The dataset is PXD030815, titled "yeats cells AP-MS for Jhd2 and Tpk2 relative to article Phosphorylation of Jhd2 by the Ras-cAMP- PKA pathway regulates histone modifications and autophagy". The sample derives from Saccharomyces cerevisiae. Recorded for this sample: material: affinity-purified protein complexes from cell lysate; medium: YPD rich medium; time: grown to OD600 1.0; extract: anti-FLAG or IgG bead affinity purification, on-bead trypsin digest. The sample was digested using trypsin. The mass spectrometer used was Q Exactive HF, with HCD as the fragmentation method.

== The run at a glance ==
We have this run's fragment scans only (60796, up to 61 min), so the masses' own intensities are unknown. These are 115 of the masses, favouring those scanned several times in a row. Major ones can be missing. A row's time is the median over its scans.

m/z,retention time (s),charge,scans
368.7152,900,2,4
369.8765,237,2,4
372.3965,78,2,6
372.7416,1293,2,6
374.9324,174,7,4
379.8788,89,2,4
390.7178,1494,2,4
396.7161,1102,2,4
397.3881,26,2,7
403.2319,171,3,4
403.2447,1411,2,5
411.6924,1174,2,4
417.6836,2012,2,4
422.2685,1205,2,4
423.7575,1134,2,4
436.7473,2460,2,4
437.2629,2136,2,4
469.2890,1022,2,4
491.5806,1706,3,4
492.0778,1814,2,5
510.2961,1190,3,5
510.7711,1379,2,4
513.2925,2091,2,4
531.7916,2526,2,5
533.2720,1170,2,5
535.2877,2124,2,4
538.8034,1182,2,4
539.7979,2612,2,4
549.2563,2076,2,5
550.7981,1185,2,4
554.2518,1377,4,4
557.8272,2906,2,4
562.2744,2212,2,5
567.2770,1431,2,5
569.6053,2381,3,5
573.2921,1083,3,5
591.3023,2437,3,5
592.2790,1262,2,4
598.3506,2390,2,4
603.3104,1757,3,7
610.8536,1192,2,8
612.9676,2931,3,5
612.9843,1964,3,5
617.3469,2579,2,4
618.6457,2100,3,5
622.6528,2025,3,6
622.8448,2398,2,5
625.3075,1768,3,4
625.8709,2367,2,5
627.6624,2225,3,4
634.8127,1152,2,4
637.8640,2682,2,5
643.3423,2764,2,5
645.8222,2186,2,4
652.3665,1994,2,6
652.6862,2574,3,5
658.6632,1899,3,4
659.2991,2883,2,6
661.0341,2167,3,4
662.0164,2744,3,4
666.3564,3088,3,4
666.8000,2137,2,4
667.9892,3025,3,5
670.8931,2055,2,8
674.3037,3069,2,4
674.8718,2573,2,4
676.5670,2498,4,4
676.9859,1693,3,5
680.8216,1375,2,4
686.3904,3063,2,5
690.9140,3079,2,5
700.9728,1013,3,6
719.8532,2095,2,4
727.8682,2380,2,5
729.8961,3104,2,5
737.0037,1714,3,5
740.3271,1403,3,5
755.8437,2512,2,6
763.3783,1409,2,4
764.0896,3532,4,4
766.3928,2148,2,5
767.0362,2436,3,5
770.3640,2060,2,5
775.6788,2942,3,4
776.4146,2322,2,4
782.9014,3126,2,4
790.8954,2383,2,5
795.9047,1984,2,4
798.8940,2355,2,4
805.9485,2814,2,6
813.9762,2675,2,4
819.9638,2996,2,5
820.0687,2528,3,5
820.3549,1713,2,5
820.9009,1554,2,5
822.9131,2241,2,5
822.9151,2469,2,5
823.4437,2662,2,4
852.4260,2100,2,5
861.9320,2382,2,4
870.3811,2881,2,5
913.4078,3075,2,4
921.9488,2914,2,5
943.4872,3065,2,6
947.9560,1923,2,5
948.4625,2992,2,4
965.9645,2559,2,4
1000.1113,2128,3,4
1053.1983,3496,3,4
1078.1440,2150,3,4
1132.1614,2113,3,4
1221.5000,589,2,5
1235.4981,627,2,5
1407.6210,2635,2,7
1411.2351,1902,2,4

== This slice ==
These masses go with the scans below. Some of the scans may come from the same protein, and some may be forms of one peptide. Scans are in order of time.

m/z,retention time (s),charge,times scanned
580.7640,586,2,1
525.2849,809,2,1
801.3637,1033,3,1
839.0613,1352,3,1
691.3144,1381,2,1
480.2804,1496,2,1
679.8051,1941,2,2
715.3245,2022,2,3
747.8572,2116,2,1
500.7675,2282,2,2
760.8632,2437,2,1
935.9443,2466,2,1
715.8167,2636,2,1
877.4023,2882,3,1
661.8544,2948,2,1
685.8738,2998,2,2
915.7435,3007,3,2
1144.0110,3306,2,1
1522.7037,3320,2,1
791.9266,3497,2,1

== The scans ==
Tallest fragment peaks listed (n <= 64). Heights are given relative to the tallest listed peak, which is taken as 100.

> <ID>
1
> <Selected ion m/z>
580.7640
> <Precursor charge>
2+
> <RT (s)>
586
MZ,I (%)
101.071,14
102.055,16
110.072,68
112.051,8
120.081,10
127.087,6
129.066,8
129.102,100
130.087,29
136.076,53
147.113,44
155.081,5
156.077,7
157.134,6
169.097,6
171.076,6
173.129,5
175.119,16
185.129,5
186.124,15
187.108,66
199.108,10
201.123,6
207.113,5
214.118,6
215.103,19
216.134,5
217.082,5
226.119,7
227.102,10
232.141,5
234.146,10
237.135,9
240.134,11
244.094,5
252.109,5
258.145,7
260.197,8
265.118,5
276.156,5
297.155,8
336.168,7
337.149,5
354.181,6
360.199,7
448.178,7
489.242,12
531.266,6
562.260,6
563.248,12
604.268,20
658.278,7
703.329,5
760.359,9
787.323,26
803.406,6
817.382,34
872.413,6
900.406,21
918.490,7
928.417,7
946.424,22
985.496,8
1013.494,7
Fragment assignments: y1 +R = 175.119 | y2 +G = 232.141 | y3 +Q = 360.199 | y4 +E = 489.242 | y5 +D = 604.268 | y7 +GV = 760.359 | y8 +G = 817.382 | y9 +E = 946.424 | b2 +DV = 215.103 | y9-H2O = 928.417 | a2 = 187.108 | GGV internal = 214.118 | EGG internal = 244.094 | immonium Q = 101.071 | immonium E = 102.055
Candidates:
- DVEGGVDEQGR (prob. 99%)
Protein: Tryptophan--tRNA ligase, cytoplasmic (WRS1, Q12109)

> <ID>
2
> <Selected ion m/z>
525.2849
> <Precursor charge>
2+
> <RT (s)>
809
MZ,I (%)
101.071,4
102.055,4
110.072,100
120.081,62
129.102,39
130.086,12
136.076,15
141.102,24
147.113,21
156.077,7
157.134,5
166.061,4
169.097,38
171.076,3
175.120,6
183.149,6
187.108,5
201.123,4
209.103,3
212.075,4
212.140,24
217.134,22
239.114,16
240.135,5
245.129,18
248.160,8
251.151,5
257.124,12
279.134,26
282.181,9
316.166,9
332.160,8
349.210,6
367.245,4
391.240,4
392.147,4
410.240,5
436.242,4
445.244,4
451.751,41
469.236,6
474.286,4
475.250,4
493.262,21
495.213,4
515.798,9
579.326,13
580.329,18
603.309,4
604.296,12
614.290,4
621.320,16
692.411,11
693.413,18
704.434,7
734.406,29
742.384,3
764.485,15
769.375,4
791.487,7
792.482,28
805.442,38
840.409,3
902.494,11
Fragment assignments: y1 +K = 147.113 | y2 +T = 248.160 | y3 +T = 349.210 | y4 +S = 436.242 | y5 +G = 493.262 | y6 +Q = 621.320 | y7 +L = 734.406 | y8 +A = 805.442 | y9 +P = 902.494 | y9++ = 451.751 | b2 +FP = 245.129 | b3 +A = 316.166 | y1-H2O = 129.102 | y1-NH3 = 130.086 | y5-H2O = 475.250 | y6-H2O = 603.309 | y6-NH3 = 604.296 | a2 = 217.134 | PAL internal = 282.181 | PALQ internal = 410.240 | immonium Q = 101.071 | immonium F = 120.081
Candidates:
- FPALQGSTTK (prob. 99%)
Protein: Tryptophan--tRNA ligase, cytoplasmic (WRS1, Q12109)

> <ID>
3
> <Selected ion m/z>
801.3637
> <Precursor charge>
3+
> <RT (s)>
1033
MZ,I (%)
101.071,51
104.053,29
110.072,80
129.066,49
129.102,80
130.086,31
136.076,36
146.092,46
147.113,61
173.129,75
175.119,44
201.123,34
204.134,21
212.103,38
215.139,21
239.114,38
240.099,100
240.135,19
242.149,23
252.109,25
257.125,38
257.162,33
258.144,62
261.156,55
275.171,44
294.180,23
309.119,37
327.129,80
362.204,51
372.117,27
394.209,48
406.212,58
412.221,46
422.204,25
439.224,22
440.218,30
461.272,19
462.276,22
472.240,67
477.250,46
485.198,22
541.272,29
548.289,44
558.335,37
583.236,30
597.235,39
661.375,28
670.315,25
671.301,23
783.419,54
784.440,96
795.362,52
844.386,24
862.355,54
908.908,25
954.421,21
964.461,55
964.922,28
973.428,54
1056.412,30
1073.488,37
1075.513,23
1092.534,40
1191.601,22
Fragment assignments: y1 +K = 147.113 | y2 +Q = 275.171 | y3 +M = 406.212 | y4 +A = 477.250 | y5 +A = 548.289 | y6 +I = 661.375 | y8++ +TD = 439.224 | y10 +QS = 1092.534 | y11 +V = 1191.601 | y15++ = 844.386 | y16++ +E = 908.908 | y17++ +E = 973.428 | y19++ +SI = 1073.488 | b2 +QQ = 257.125 | y1-H2O = 129.102 | y1-NH3 = 130.086 | y2-H2O = 257.162 | y2-NH3 = 258.144 | y10-NH3 = 1075.513 | y17-NH3++ = 964.922 | b2-H2O = 239.114 | b2-NH3 = 240.099 | b3-NH3 = 327.129 | b4-NH3 = 440.218 | b9-H2O = 1056.412 | b10-H2O++ = 597.235 | b15-H2O++ = 862.355 | b17-H2O++ = 954.421 | a1 = 101.071 | prec-H2O+++ = 795.362 | SI-CO internal = 173.129 | SI internal = 201.123 | immonium M = 104.053 | immonium H = 110.072
Candidates:
- QQSIEEDEDHVQSTDIAAMQK (prob. 99%)
Protein: Elongation factor 1-beta (EFB1, P32471)

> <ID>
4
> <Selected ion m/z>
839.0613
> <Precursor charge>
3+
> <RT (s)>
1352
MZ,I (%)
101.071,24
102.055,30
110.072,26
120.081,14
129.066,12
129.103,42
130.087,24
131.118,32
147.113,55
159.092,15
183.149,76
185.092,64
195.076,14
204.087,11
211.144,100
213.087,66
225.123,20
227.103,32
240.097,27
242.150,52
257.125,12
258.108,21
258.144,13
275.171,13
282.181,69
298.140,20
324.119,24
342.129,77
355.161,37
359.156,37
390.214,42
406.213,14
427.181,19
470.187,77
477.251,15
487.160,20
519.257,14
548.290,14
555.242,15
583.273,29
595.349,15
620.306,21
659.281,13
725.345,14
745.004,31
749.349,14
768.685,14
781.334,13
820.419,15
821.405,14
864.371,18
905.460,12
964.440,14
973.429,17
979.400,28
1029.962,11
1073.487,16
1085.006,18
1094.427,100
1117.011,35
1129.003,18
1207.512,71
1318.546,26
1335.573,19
Compared with scan 3, this peptide measures about 113.09 Da heavier. Shared peaks include scan 3's y1, y2, y3, y4, y5, y17++ and y19++.
Fragment assignments: y1 +K = 147.113 | y2 +Q = 275.171 | y3 +M = 406.213 | y4 +A = 477.251 | y5 +A = 548.290 | y17++ = 973.429 | y18++ +I = 1029.962 | y19++ +S = 1073.487 | b2 +LQ = 242.150 | y1-H2O = 129.103 | y1-NH3 = 130.087 | y2-NH3 = 258.144 | y20-NH3++ = 1129.003 | b2-NH3 = 225.123 | immonium Q = 101.071 | immonium E = 102.055 | immonium H = 110.072
Candidates:
- LQQSIEEDEDHVQSTDIAAMQK (prob. 90%)
Protein: Elongation factor 1-beta (EFB1, P32471)

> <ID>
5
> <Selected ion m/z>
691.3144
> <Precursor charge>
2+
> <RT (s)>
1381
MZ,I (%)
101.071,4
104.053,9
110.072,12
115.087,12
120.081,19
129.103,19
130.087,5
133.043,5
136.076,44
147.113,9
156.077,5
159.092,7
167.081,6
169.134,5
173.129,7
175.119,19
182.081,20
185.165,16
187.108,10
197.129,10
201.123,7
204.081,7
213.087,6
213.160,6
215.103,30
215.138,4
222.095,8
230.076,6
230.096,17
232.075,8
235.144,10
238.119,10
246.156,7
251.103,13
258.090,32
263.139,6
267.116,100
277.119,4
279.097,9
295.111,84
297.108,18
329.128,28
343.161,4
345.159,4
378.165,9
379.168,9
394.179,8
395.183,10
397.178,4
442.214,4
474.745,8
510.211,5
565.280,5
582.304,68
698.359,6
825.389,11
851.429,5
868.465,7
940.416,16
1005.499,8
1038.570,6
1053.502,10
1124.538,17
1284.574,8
Fragment assignments: y1 +R = 175.119 | y4 +PYF = 582.304 | y6 +QD = 825.389 | y7 +D = 940.416 | y8 +I = 1053.502 | y9 +A = 1124.538 | y10 +C(+57.02) = 1284.574 | b2 +PC(+57.02) = 258.090 | b3 +A = 329.128 | b4 +I = 442.214 | y4-NH3 = 565.280 | a2 = 230.096 | C(+57.02)AI internal = 345.159 | immonium Q = 101.071 | immonium F = 120.081 | immonium C(cam) = 133.043 | immonium Y = 136.076
Candidates:
- PC(+57.02)AIDQDPYFR (prob. 99%)
Protein: Tryptophan--tRNA ligase, cytoplasmic (WRS1, Q12109)

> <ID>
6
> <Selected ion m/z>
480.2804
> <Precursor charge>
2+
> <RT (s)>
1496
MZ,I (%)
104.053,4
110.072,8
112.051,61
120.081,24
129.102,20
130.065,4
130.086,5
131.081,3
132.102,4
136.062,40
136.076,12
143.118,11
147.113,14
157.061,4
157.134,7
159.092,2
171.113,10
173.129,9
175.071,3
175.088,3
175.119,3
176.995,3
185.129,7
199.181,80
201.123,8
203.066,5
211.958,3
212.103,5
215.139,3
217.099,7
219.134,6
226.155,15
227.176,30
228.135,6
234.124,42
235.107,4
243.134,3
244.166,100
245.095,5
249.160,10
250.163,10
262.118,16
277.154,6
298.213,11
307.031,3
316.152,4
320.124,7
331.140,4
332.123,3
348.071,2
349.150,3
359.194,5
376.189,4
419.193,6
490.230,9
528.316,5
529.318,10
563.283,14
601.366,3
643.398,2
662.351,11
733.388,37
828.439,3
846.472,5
Fragment assignments: y1 +K = 147.113 | y2 +P = 244.166 | y3 +D = 359.194 | y5 +GF = 563.283 | y6 +V = 662.351 | y7 +A = 733.388 | y8 +I = 846.472 | b2 +II = 227.176 | b3 +A = 298.213 | b6 +VGF = 601.366 | y1-H2O = 129.102 | y1-NH3 = 130.086 | y2-H2O = 226.155 | a2 = 199.181 | AV-CO internal = 143.118 | IA-CO internal = 157.134 | AV internal = 171.113 | IA internal = 185.129 | AVG internal = 228.135 | GFD internal = 320.124 | VGFD internal = 419.193 | immonium F = 120.081
Candidates:
- IIAVGFDPK (prob. 99%)
Protein: Tryptophan--tRNA ligase, cytoplasmic (WRS1, Q12109)

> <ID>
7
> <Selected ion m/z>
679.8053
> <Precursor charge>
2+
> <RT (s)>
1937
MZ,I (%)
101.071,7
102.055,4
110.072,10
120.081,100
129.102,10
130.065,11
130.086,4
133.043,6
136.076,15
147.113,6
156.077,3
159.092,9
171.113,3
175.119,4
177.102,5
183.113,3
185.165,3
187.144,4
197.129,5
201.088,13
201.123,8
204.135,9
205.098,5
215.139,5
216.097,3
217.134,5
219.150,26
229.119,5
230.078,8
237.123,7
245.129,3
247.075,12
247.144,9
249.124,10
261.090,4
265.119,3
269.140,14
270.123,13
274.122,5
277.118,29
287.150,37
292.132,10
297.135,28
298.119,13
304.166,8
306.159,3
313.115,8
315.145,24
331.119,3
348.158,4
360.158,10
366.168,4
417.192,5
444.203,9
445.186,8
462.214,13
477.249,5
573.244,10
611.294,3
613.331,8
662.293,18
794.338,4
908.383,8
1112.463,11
Fragment assignments: y1 +K = 147.113 | y2 +G = 204.135 | y4 +C(+57.02)I = 477.249 | y7 +DSD = 794.338 | y8 +N = 908.383 | y10 +GF = 1112.463 | b2 +VF = 247.144 | b3 +G = 304.166 | y1-H2O = 129.102 | y1-NH3 = 130.086 | b6-H2O = 662.293 | a2 = 219.150 | immonium F = 120.081 | immonium C(cam) = 133.043
Candidates:
- VFGFNDSDC(+57.02)IGK (prob. 99%)
Protein: Tryptophan--tRNA ligase, cytoplasmic (WRS1, Q12109)

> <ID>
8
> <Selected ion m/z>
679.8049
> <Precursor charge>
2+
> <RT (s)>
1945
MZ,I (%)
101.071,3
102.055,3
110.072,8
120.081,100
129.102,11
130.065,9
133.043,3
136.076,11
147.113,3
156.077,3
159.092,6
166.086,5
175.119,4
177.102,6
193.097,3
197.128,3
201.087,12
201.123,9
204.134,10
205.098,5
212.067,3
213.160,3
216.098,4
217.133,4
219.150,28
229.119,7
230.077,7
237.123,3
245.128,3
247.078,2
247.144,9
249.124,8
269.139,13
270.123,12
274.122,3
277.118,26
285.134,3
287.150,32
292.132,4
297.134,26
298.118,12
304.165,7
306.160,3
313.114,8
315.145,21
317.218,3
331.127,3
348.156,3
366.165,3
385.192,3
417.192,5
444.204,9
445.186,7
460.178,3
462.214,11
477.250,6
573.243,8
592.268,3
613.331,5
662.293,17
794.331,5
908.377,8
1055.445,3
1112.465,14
The same precursor as scan 7 and at about the same time. The peaks in common include that scan's b2, b3, y1, y2, y4, y7, y8 and y10.
Fragment assignments: y1 +K = 147.113 | y2 +G = 204.134 | y3 +I = 317.218 | y4 +C(+57.02) = 477.250 | y7 +DSD = 794.331 | y8 +N = 908.377 | y9 +F = 1055.445 | y10 +G = 1112.465 | b2 +VF = 247.144 | b3 +G = 304.165 | y1-H2O = 129.102 | b6-H2O = 662.293 | a2 = 219.150 | immonium F = 120.081 | immonium C(cam) = 133.043
Candidates:
- VFGFNDSDC(+57.02)IGK (prob. 99%)
Protein: Tryptophan--tRNA ligase, cytoplasmic (WRS1, Q12109)

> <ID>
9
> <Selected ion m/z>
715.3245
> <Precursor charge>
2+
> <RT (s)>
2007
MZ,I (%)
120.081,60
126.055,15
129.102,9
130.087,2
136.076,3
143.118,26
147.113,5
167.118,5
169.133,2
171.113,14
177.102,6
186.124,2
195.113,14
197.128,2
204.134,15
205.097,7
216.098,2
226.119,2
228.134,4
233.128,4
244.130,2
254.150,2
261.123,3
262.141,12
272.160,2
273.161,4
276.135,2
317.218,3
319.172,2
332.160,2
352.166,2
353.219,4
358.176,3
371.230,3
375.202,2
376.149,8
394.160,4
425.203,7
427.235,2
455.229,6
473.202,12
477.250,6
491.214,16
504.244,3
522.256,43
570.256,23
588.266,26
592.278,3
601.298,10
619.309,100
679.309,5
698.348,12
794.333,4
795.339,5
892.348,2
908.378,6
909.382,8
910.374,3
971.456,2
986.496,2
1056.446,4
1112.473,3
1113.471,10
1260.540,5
Compared with scan 7, this peptide measures about 71.04 Da heavier. Shared peaks include scan 7's y1, y2, y4, y7, y8 and y10. Shifted by that mass: that scan's b3 to 375.202 (b4 here).
Fragment assignments: y1 +K = 147.113 | y2 +G = 204.134 | y3 +I = 317.218 | y4 +C(+57.02) = 477.250 | y5 +D = 592.278 | y6 +S = 679.309 | y7 +D = 794.333 | y8 +N = 908.378 | y10 +GF = 1112.473 | b2 +AV = 171.113 | b4 +FG = 375.202 | y1-H2O = 129.102 | y1-NH3 = 130.087 | y2-H2O = 186.124 | a2 = 143.118 | FGF internal = 352.166 | immonium F = 120.081
Candidates:
- AVFGFNDSDC(+57.02)IGK (prob. 99%)
Protein: Tryptophan--tRNA ligase, cytoplasmic (WRS1, Q12109)

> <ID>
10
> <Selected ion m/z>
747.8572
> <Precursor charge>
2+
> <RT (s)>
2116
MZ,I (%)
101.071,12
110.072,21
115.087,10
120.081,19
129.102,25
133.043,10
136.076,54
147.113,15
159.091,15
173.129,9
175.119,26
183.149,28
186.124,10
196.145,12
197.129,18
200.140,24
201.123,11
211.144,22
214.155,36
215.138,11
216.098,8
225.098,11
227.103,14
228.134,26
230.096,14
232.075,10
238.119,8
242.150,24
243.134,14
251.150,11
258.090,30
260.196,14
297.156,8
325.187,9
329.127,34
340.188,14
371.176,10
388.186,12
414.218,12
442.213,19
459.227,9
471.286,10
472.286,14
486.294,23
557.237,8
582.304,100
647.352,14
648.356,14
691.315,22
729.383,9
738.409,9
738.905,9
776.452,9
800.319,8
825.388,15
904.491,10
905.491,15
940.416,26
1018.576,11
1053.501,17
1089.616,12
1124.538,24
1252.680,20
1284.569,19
Compared with scan 5, the neutral mass is about 113.09 Da heavier. Shared peaks include scan 5's y1, y4, y6, y7, y8, y9 and y10. Shifted by that mass: that scan's b2 to 371.176 (b3 here), b3 to 442.213 (b4 here).
Fragment assignments: y1 +R = 175.119 | y4 +PYF = 582.304 | y6 +QD = 825.388 | y7 +D = 940.416 | y8 +I = 1053.501 | y9 +A = 1124.538 | y10 +C(+57.02) = 1284.569 | y11++ +P = 691.315 | b2 +IP = 211.144 | b3 +C(+57.02) = 371.176 | b4 +A = 442.213 | a2 = 183.149 | a4 = 414.218 | PC(+57.02)A internal = 329.127 | PC(+57.02)AID internal = 557.237 | immonium Q = 101.071 | immonium F = 120.081 | immonium C(cam) = 133.043 | immonium Y = 136.076
Candidates:
- IPC(+57.02)AIDQDPYFR (prob. 99%)
Protein: Tryptophan--tRNA ligase, cytoplasmic (WRS1, Q12109)

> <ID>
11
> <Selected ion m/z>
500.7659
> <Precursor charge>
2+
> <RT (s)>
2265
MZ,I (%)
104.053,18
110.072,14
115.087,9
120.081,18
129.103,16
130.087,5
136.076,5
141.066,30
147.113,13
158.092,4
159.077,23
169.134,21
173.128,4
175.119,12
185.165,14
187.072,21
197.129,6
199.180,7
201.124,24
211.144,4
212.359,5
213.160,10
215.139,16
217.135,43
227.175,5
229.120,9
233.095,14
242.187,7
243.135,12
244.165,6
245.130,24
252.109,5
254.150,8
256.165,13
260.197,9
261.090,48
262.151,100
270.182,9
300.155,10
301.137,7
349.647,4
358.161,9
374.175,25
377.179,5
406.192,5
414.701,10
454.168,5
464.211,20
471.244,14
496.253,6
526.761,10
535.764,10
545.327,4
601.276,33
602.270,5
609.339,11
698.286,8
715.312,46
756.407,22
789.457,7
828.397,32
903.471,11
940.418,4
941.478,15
Fragment assignments: y1 +R = 175.119 | y4 +YTG = 496.253 | y5 +L = 609.339 | y6 +F = 756.407 | y7 +F = 903.471 | b2 +PF = 245.130 | y1-NH3 = 158.092 | a2 = 217.135 | immonium F = 120.081 | immonium Y = 136.076
Candidates:
- PFFLYTGR (prob. 85%)
Protein: Tryptophan--tRNA ligase, cytoplasmic (WRS1, Q12109)

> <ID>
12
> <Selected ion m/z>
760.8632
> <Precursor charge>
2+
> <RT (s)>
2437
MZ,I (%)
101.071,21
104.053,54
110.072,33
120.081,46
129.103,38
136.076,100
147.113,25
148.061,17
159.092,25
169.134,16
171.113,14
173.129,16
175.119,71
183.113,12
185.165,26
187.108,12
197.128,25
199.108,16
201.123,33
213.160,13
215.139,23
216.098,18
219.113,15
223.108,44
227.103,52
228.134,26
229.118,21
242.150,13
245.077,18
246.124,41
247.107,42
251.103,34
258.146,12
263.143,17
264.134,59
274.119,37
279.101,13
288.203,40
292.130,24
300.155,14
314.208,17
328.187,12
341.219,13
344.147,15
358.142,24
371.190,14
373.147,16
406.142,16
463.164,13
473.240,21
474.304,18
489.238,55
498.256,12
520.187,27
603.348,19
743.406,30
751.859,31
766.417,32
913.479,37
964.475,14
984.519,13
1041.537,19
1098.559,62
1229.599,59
Fragment assignments: y1 +R = 175.119 | y4 +TVV = 474.304 | y5 +E = 603.348 | y6 +Y = 766.417 | y7 +F = 913.479 | y8 +A = 984.519 | y9 +G = 1041.537 | y10 +G = 1098.559 | y11 +M = 1229.599 | b2 +QY = 292.130 | b2-H2O = 274.119 | b3-NH3 = 406.142 | b4-NH3 = 463.164 | b5-NH3 = 520.187 | a1 = 101.071 | a2 = 264.134 | prec-H2O++ = 751.859 | TV-CO internal = 173.129 | TV-H2O internal = 183.113 | TV internal = 201.123 | AF internal = 219.113 | immonium M = 104.053 | immonium F = 120.081 | immonium Y = 136.076
Candidates:
- QYMGGAFYETVVR (prob. 99%)
Protein: Tryptophan--tRNA ligase, cytoplasmic (WRS1, Q12109)

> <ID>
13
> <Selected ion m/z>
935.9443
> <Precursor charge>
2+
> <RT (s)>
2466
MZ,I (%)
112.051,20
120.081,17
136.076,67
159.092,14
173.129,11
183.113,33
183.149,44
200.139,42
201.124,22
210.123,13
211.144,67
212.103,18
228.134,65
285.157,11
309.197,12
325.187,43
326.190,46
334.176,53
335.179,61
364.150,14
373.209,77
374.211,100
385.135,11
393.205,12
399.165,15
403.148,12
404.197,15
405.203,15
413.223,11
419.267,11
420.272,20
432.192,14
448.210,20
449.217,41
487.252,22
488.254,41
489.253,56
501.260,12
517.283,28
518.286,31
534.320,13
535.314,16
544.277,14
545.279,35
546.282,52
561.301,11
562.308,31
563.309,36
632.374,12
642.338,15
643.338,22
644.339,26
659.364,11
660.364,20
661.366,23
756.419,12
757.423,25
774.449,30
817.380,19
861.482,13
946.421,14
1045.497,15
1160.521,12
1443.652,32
Fragment assignments: y8 = 817.380 | y9 +E = 946.421 | y10 +V = 1045.497 | y11 +D = 1160.521 | y13 +PW = 1443.652 | b2 +QV = 228.134 | b2-H2O = 210.123 | a2 = 200.139 | immonium W = 159.092
Candidates:
- QVVTPWDVEGGVDEQGR (prob. 85%)
Protein: Tryptophan--tRNA ligase, cytoplasmic (WRS1, Q12109)

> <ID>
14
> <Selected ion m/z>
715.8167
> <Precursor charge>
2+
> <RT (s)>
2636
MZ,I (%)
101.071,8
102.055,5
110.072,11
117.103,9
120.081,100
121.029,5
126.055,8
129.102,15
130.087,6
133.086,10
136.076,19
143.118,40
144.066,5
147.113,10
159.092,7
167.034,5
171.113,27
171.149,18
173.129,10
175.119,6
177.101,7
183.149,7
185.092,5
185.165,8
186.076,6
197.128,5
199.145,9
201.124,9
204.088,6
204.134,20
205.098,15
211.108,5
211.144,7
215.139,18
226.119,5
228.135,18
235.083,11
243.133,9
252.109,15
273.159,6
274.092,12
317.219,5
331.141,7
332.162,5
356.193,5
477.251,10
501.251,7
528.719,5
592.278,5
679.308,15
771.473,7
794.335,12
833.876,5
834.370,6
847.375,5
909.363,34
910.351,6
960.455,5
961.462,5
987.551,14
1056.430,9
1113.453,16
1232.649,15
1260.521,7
Against scan 9, the neutral mass is about 0.98 Da heavier. Shared peaks include that scan's b2, y1, y2, y3, y4, y5, y6 and y7. Moved by the same mass: scan 9's y8 to 909.363, y10 to 1113.453.
Fragment assignments: y1 +K = 147.113 | y2 +G = 204.134 | y3 +I = 317.219 | y4 +C(+57.02) = 477.251 | y5 +D = 592.278 | y6 +S = 679.308 | y7 +D = 794.335 | y8 +N(+0.98) = 909.363 | y9 +F = 1056.430 | y9++ = 528.719 | y10 +G = 1113.453 | y11 +F = 1260.521 | b2 +AV = 171.113 | y1-H2O = 129.102 | y1-NH3 = 130.087 | a2 = 143.118 | FG-CO internal = 177.101 | FG internal = 205.098 | C(+57.02)IG internal = 331.141 | immonium F = 120.081
Candidates:
- AVFGFN(+0.98)DSDC(+57.02)IGK (prob. 99%)
Protein: Tryptophan--tRNA ligase, cytoplasmic (WRS1, Q12109)

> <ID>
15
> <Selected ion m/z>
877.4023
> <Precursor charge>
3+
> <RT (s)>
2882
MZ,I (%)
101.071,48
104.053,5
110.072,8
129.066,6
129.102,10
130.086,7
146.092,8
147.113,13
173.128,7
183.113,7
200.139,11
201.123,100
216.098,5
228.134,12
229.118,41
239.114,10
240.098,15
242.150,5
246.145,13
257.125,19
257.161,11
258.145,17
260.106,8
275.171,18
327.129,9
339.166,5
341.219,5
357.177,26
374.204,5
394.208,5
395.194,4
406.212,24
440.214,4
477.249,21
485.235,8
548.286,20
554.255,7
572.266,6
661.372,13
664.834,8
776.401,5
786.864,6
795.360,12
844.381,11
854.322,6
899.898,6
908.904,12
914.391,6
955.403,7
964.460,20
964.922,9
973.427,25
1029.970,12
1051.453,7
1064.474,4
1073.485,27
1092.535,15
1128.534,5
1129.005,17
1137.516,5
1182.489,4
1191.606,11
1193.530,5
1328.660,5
Relative to scan 4, this peptide measures about 115.02 Da heavier. Recurring here: scan 4's y1, y2, y3, y4, y5, y17++, y18++ and y19++. Moved by the same mass: that scan's b2 to 357.177 (b3 here).
Fragment assignments: y1 +K = 147.113 | y2 +Q = 275.171 | y3 +M = 406.212 | y4 +A = 477.249 | y5 +A = 548.286 | y6 +I = 661.372 | y7 +D = 776.401 | y10 +QST = 1092.535 | y11 +V = 1191.606 | y12 +H = 1328.660 | y12++ = 664.834 | y14++ +ED = 786.864 | y15++ +D = 844.381 | y16++ +E = 908.904 | y17++ +E = 973.427 | y18++ +I = 1029.970 | y19++ +S = 1073.485 | y20++ +Q = 1137.516 | b2 +DL = 229.118 | b3 +Q = 357.177 | b4 +Q = 485.235 | b5 +S = 572.266 | y1-H2O = 129.102 | y1-NH3 = 130.086 | y2-H2O = 257.161 | y2-NH3 = 258.145 | y16-H2O++ = 899.898 | y19-H2O++ = 1064.474 | y20-NH3++ = 1129.005 | b3-H2O = 339.166 | b5-H2O = 554.255 | a2 = 201.123 | VQ-CO internal = 200.139 | QS internal = 216.098 | VQ internal = 228.134 | LQ internal = 242.150 | QQ internal = 257.125 | MQ internal = 260.106 | immonium Q = 101.071 | immonium M = 104.053 | immonium H = 110.072
Candidates:
- DLQQSIEEDEDHVQSTDIAAMQK (prob. 99%)
Protein: Elongation factor 1-beta (EFB1, P32471)

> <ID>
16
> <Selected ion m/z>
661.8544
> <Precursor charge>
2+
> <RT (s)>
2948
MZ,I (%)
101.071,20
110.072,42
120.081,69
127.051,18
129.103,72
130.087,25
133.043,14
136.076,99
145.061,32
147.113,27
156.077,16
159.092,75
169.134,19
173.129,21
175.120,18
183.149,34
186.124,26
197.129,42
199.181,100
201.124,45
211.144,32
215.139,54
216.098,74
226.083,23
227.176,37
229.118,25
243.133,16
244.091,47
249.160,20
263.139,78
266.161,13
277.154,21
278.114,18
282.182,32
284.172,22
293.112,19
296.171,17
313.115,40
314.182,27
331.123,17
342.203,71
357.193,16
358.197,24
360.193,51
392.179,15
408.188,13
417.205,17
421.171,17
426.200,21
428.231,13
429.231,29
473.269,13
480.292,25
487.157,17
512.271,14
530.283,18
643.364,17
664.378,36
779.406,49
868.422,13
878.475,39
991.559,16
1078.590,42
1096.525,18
Fragment assignments: y2 +PF = 263.139 | y7 = 868.422 | y9 +DL = 1096.525 | b2 +IL = 227.176 | b3 +D = 342.203 | y7-NH3++ = 426.200 | a2 = 199.181 | QGK internal = 314.182 | DLY internal = 392.179 | YEQ internal = 421.171 | immonium Q = 101.071 | immonium F = 120.081 | immonium Y = 136.076
Candidates:
- ILDLYEQGKPF (prob. 40%)
Protein: Tryptophan--tRNA ligase, cytoplasmic (WRS1, Q12109), if the peptide is right

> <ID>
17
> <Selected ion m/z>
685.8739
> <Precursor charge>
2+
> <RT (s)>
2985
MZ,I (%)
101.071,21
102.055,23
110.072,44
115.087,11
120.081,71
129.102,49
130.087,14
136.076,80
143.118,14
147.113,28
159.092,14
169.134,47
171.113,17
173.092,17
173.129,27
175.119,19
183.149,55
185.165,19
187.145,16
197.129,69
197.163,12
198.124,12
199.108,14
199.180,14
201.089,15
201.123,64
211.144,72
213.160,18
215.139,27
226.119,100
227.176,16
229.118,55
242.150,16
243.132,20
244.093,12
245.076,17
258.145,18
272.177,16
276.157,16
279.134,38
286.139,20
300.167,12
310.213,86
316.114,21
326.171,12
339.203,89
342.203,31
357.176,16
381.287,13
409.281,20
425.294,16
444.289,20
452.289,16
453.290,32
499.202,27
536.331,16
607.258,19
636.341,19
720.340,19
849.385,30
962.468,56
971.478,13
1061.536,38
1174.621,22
Fragment assignments: y1 +K = 147.113 | y2 +E = 276.157 | y5 +TDD = 607.258 | y6 +L = 720.340 | y7 +E = 849.385 | y8 +I = 962.468 | y9 +V = 1061.536 | y10 +L = 1174.621 | y11++ +P = 636.341 | b2 +VP = 197.129 | b3 +L = 310.213 | b4 +V = 409.281 | y1-H2O = 129.102 | y1-NH3 = 130.087 | y2-H2O = 258.145 | a2 = 169.134 | a4 = 381.287 | VIE internal = 342.203 | immonium E = 102.055
Candidates:
- VPLVIELTDDEK (prob. 99%)
Protein: Tryptophan--tRNA ligase, cytoplasmic (WRS1, Q12109)

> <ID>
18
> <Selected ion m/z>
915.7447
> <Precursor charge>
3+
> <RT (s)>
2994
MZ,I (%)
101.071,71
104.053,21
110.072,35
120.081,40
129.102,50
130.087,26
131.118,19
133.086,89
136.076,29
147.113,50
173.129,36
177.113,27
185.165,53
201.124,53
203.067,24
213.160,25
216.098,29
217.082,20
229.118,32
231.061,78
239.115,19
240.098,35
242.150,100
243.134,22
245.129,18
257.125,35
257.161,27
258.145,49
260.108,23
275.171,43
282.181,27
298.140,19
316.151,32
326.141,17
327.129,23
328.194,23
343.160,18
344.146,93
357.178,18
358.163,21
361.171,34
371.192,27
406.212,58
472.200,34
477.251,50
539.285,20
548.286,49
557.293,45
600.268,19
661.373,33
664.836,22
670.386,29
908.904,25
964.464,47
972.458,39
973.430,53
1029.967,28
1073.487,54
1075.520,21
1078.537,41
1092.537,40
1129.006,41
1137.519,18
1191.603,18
Against scan 15, this peptide measures about 115.03 Da heavier. Recurring here: that scan's y10, y11, y12++, y16++, y17++, y18++, y19++ and y20++. Moved by the same mass: scan 15's b2 to 344.146 (b3 here), b3 to 472.200 (b4 here), b4 to 600.268 (b5 here).
Fragment assignments: y1 +K = 147.113 | y2 +Q = 275.171 | y3 +M = 406.212 | y4 +A = 477.251 | y5 +A = 548.286 | y6 +I = 661.373 | y10 = 1092.537 | y11 +V = 1191.603 | y12++ +H = 664.836 | y16++ = 908.904 | y17++ +E = 973.430 | y18++ +I = 1029.967 | y19++ +S = 1073.487 | y20++ +Q = 1137.519 | b2 +DD = 231.061 | b3 +L = 344.146 | b4 +Q = 472.200 | b5 +Q = 600.268 | y1-H2O = 129.102 | y1-NH3 = 130.087 | y2-H2O = 257.161 | y2-NH3 = 258.145 | y10-NH3 = 1075.520 | y20-NH3++ = 1129.006 | a2 = 203.067 | a3 = 316.151 | SI-CO internal = 173.129 | SI internal = 201.124 | QS internal = 216.098 | TD internal = 217.082 | DL internal = 229.118 | LQ internal = 242.150 | IE internal = 243.134 | QQ internal = 257.125 | MQ internal = 260.108 | DLQ internal = 357.178 | DIAA internal = 371.192 | immonium Q = 101.071 | immonium M = 104.053 | immonium H = 110.072
Candidates:
- DDLQQSIEEDEDHVQSTDIAAMQK (prob. 99%)
Protein: Elongation factor 1-beta (EFB1, P32471)

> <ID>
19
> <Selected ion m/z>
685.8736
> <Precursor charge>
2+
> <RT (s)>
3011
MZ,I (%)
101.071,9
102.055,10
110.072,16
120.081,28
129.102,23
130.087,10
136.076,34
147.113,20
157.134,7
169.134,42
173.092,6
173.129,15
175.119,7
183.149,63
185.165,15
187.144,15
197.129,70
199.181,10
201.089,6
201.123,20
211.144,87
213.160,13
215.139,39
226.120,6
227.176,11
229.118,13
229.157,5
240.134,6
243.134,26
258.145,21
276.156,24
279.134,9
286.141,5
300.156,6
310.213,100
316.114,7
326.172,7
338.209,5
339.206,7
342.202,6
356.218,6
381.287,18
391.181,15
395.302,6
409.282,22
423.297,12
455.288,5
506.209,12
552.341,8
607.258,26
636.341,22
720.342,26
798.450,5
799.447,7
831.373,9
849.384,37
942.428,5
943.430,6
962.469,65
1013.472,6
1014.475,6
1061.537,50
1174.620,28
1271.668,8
Same precursor as scan 17 and at about the same time. The peaks in common include scan 17's y2, y5, y6, y7, y8, y9, y10 and y11++.
Fragment assignments: y1 +K = 147.113 | y2 +E = 276.156 | y3 +D = 391.181 | y4 +D = 506.209 | y5 +T = 607.258 | y6 +L = 720.342 | y7 +E = 849.384 | y8 +I = 962.469 | y9 +V = 1061.537 | y10 +L = 1174.620 | y11 +P = 1271.668 | y11++ = 636.341 | b2 +VP = 197.129 | b3 +L = 310.213 | b4 +V = 409.282 | y1-H2O = 129.102 | y1-NH3 = 130.087 | y2-H2O = 258.145 | y7-H2O = 831.373 | a2 = 169.134 | a4 = 381.287 | PL-CO internal = 183.149 | LV-CO internal = 185.165 | LT-CO internal = 187.144 | PL internal = 211.144 | LV internal = 213.160 | LT internal = 215.139 | IE internal = 243.134 | IEL-H2O internal = 338.209 | VIE internal = 342.202 | IEL internal = 356.218 | PLVI internal = 423.297 | LVIE internal = 455.288 | PLVIE internal = 552.341 | immonium E = 102.055
Candidates:
- VPLVIELTDDEK (prob. 99%)
Protein: Tryptophan--tRNA ligase, cytoplasmic (WRS1, Q12109)

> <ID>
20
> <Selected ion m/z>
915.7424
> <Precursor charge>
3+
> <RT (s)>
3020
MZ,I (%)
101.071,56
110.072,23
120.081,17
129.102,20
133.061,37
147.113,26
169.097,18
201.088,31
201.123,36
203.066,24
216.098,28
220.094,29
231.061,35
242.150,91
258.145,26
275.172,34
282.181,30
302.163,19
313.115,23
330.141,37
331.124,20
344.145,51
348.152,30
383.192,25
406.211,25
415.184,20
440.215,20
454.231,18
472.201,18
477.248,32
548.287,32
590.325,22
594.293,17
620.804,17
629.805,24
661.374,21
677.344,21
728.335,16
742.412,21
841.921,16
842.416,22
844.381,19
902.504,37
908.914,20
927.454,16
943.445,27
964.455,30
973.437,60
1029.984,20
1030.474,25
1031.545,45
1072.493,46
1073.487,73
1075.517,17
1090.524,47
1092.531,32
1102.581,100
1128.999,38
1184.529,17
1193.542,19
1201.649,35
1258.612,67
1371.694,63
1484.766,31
The same precursor as scan 18 and at about the same time. Shared peaks include that scan's y4, y5, y6, y10, y16++, y17++, y18++ and y19++.
Fragment assignments: y1 +K = 147.113 | y2 +Q = 275.172 | y3 +M = 406.211 | y4 +A = 477.248 | y5 +A = 548.287 | y6 +I = 661.374 | y10 = 1092.531 | y15++ = 844.381 | y16++ +E = 908.914 | y17++ +E = 973.437 | y18++ +I = 1029.984 | y19++ +S = 1073.487 | b2 +DD = 231.061 | b3 +L = 344.145 | b4 +Q = 472.201 | y1-H2O = 129.102 | y2-NH3 = 258.145 | y10-NH3 = 1075.517 | y20-NH3++ = 1128.999 | a2 = 203.066 | immonium Q = 101.071 | immonium H = 110.072
Candidates:
- DDLQQSIEEDEDHVQSTDIAAMQK (prob. 99%)
Protein: Elongation factor 1-beta (EFB1, P32471)

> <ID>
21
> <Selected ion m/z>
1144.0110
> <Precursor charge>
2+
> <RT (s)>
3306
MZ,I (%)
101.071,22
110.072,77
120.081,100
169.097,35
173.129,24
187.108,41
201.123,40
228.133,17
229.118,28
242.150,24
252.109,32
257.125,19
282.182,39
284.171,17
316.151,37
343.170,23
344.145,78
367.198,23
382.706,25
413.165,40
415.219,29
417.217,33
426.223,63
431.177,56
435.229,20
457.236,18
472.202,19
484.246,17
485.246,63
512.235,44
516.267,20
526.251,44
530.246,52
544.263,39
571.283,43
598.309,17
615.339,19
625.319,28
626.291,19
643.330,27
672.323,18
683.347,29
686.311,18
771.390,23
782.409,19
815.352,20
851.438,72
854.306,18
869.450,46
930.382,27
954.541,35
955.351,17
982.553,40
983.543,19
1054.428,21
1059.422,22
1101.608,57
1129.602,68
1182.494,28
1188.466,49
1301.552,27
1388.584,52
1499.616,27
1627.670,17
Fragment assignments: y5 = 571.283 | y6 +D = 686.311 | y7 +E = 815.352 | y8 +D = 930.382 | y9 +E = 1059.422 | y10 +E = 1188.466 | y11 +I = 1301.552 | y12 +S = 1388.584 | b2 +VS = 187.108 | b4 +LD = 415.219 | b5 +D = 530.246 | b6 +L = 643.330 | b7 +Q = 771.390 | y13-NH3 = 1499.616 | y14-NH3 = 1627.670 | b2-H2O = 169.097 | b3-H2O = 282.182 | b5-H2O = 512.235 | b6-H2O = 625.319 | a6 = 615.339 | SLD internal = 316.151 | LDD internal = 344.145 | SLDD internal = 431.177 | DDLQ internal = 472.202 | immonium Q = 101.071 | immonium H = 110.072
Candidates:
- VSLDDLQQSIEEDEDHVQST (prob. 99%)
Protein: Elongation factor 1-beta (EFB1, P32471)

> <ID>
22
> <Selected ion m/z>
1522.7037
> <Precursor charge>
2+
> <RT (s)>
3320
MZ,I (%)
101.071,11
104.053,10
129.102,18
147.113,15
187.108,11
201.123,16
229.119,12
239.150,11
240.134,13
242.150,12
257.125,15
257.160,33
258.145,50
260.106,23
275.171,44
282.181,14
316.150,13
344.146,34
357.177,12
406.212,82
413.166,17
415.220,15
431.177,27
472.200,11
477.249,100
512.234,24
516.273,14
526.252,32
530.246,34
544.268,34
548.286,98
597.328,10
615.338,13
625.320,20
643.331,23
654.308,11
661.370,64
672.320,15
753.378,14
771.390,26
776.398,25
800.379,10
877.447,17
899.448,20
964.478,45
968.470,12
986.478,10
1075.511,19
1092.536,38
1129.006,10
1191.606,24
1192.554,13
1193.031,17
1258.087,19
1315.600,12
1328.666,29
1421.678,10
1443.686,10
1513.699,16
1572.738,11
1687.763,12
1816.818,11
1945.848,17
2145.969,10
Relative to scan 18, the neutral mass is about 299.18 Da heavier. Shared peaks include scan 18's y1, y2, y3, y4, y5, y6, y10 and y11. Shifted by that mass: that scan's b2 to 530.246 (b5 here), b3 to 643.331 (b6 here), b4 to 771.390 (b7 here), b5 to 899.448 (b8 here).
Fragment assignments: y1 +K = 147.113 | y2 +Q = 275.171 | y3 +M = 406.212 | y4 +A = 477.249 | y5 +A = 548.286 | y6 +I = 661.370 | y7 +D = 776.398 | y8 +T = 877.447 | y9 +S = 964.478 | y10 +Q = 1092.536 | y11 +V = 1191.606 | y12 +H = 1328.666 | y13 +D = 1443.686 | y14 +E = 1572.738 | y15 +D = 1687.763 | y16 +E = 1816.818 | y17 +E = 1945.848 | y19 +SI = 2145.969 | y22++ +LQQ = 1258.087 | y23++ +D = 1315.600 | b2 +VS = 187.108 | b4 +LD = 415.220 | b5 +D = 530.246 | b6 +L = 643.331 | b7 +Q = 771.390 | b8 +Q = 899.448 | b9 +S = 986.478 | y1-H2O = 129.102 | y2-H2O = 257.160 | y2-NH3 = 258.145 | y10-NH3 = 1075.511 | y20-NH3++ = 1129.006 | y21-NH3++ = 1193.031 | b3-H2O = 282.181 | b5-H2O = 512.234 | b6-H2O = 625.320 | b7-H2O = 753.378 | b9-H2O = 968.470 | a6 = 615.338 | prec-H2O++ = 1513.699 | SL internal = 201.123 | LD internal = 229.119 | LQ internal = 242.150 | QQ internal = 257.125 | MQ internal = 260.106 | SLD internal = 316.150 | LDD internal = 344.146 | DLQ internal = 357.177 | SLDD internal = 431.177 | immonium Q = 101.071 | immonium M = 104.053
Candidates:
- VSLDDLQQSIEEDEDHVQSTDIAAMQK (prob. 99%)
Protein: Elongation factor 1-beta (EFB1, P32471)

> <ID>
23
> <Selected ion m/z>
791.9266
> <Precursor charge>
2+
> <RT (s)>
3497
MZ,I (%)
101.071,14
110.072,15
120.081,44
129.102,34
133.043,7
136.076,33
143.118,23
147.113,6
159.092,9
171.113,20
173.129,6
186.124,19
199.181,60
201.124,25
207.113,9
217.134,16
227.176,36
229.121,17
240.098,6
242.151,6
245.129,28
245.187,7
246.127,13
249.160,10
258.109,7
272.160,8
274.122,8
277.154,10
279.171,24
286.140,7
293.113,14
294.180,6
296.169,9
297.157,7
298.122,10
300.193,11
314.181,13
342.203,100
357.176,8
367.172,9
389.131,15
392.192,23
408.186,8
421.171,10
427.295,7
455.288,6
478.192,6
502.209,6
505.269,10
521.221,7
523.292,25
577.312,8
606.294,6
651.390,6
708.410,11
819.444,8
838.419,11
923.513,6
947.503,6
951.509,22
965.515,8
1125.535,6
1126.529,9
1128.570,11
Fragment assignments: y2 +FL = 279.171 | y4 +PF = 523.292 | y5 +K = 651.390 | y6 +G = 708.410 | y8 +EQ = 965.515 | y9 +Y = 1128.570 | b2 +IL = 227.176 | b3 +D = 342.203 | b4 +L = 455.288 | y7-NH3 = 819.444 | y8-H2O = 947.503 | a2 = 199.181 | a4 = 427.295 | QGK internal = 314.181 | YEQ internal = 421.171 | YEQG internal = 478.192 | LDLY internal = 505.269 | DLYE internal = 521.221 | immonium Q = 101.071 | immonium F = 120.081 | immonium Y = 136.076
Candidates:
- ILDLYEQGKPFFL (prob. 99%)
Protein: Tryptophan--tRNA ligase, cytoplasmic (WRS1, Q12109)

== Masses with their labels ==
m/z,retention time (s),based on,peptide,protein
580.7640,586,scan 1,DVEGGVDEQGR,WRS1
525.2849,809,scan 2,FPALQGSTTK,WRS1
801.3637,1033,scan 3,QQSIEEDEDHVQSTDIAAMQK,EFB1
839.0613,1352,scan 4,LQQSIEEDEDHVQSTDIAAMQK,EFB1
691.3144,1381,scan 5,PC(+57.02)AIDQDPYFR,WRS1
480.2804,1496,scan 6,IIAVGFDPK,WRS1
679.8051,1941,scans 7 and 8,VFGFNDSDC(+57.02)IGK,WRS1
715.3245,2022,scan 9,AVFGFNDSDC(+57.02)IGK,WRS1
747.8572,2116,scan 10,IPC(+57.02)AIDQDPYFR,WRS1
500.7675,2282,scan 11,PFFLYTGR,WRS1
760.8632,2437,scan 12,QYMGGAFYETVVR,WRS1
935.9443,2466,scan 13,QVVTPWDVEGGVDEQGR,WRS1
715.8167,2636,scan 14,AVFGFN(+0.98)DSDC(+57.02)IGK,WRS1
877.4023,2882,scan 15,DLQQSIEEDEDHVQSTDIAAMQK,EFB1
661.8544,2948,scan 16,ILDLYEQGKPF (only a guess),"WRS1, if the peptide is right"
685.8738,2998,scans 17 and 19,VPLVIELTDDEK,WRS1
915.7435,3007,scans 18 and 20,DDLQQSIEEDEDHVQSTDIAAMQK,EFB1
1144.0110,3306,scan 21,VSLDDLQQSIEEDEDHVQST,EFB1
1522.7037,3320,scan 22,VSLDDLQQSIEEDEDHVQSTDIAAMQK,EFB1
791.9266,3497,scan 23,ILDLYEQGKPFFL,WRS1

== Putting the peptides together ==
- Scans 1, 2, 5, 6, 7, 8, 9, 10, 11, 12, 13, 14, 17, 19 and 23: 12 peptides of Tryptophan--tRNA ligase, cytoplasmic (WRS1, Q12109). These scans cover residues 25-41, 93-109, 136-147, 170-178, 187-199, 211-223, 253-264 and 286-295 of its 432 residues. Scan 16 may belong here too.
- Scans 3, 4, 15, 18, 20, 21 and 22: 6 peptides of Elongation factor 1-beta (EFB1, P32471). These scans cover residues 179-205 of its 206 residues.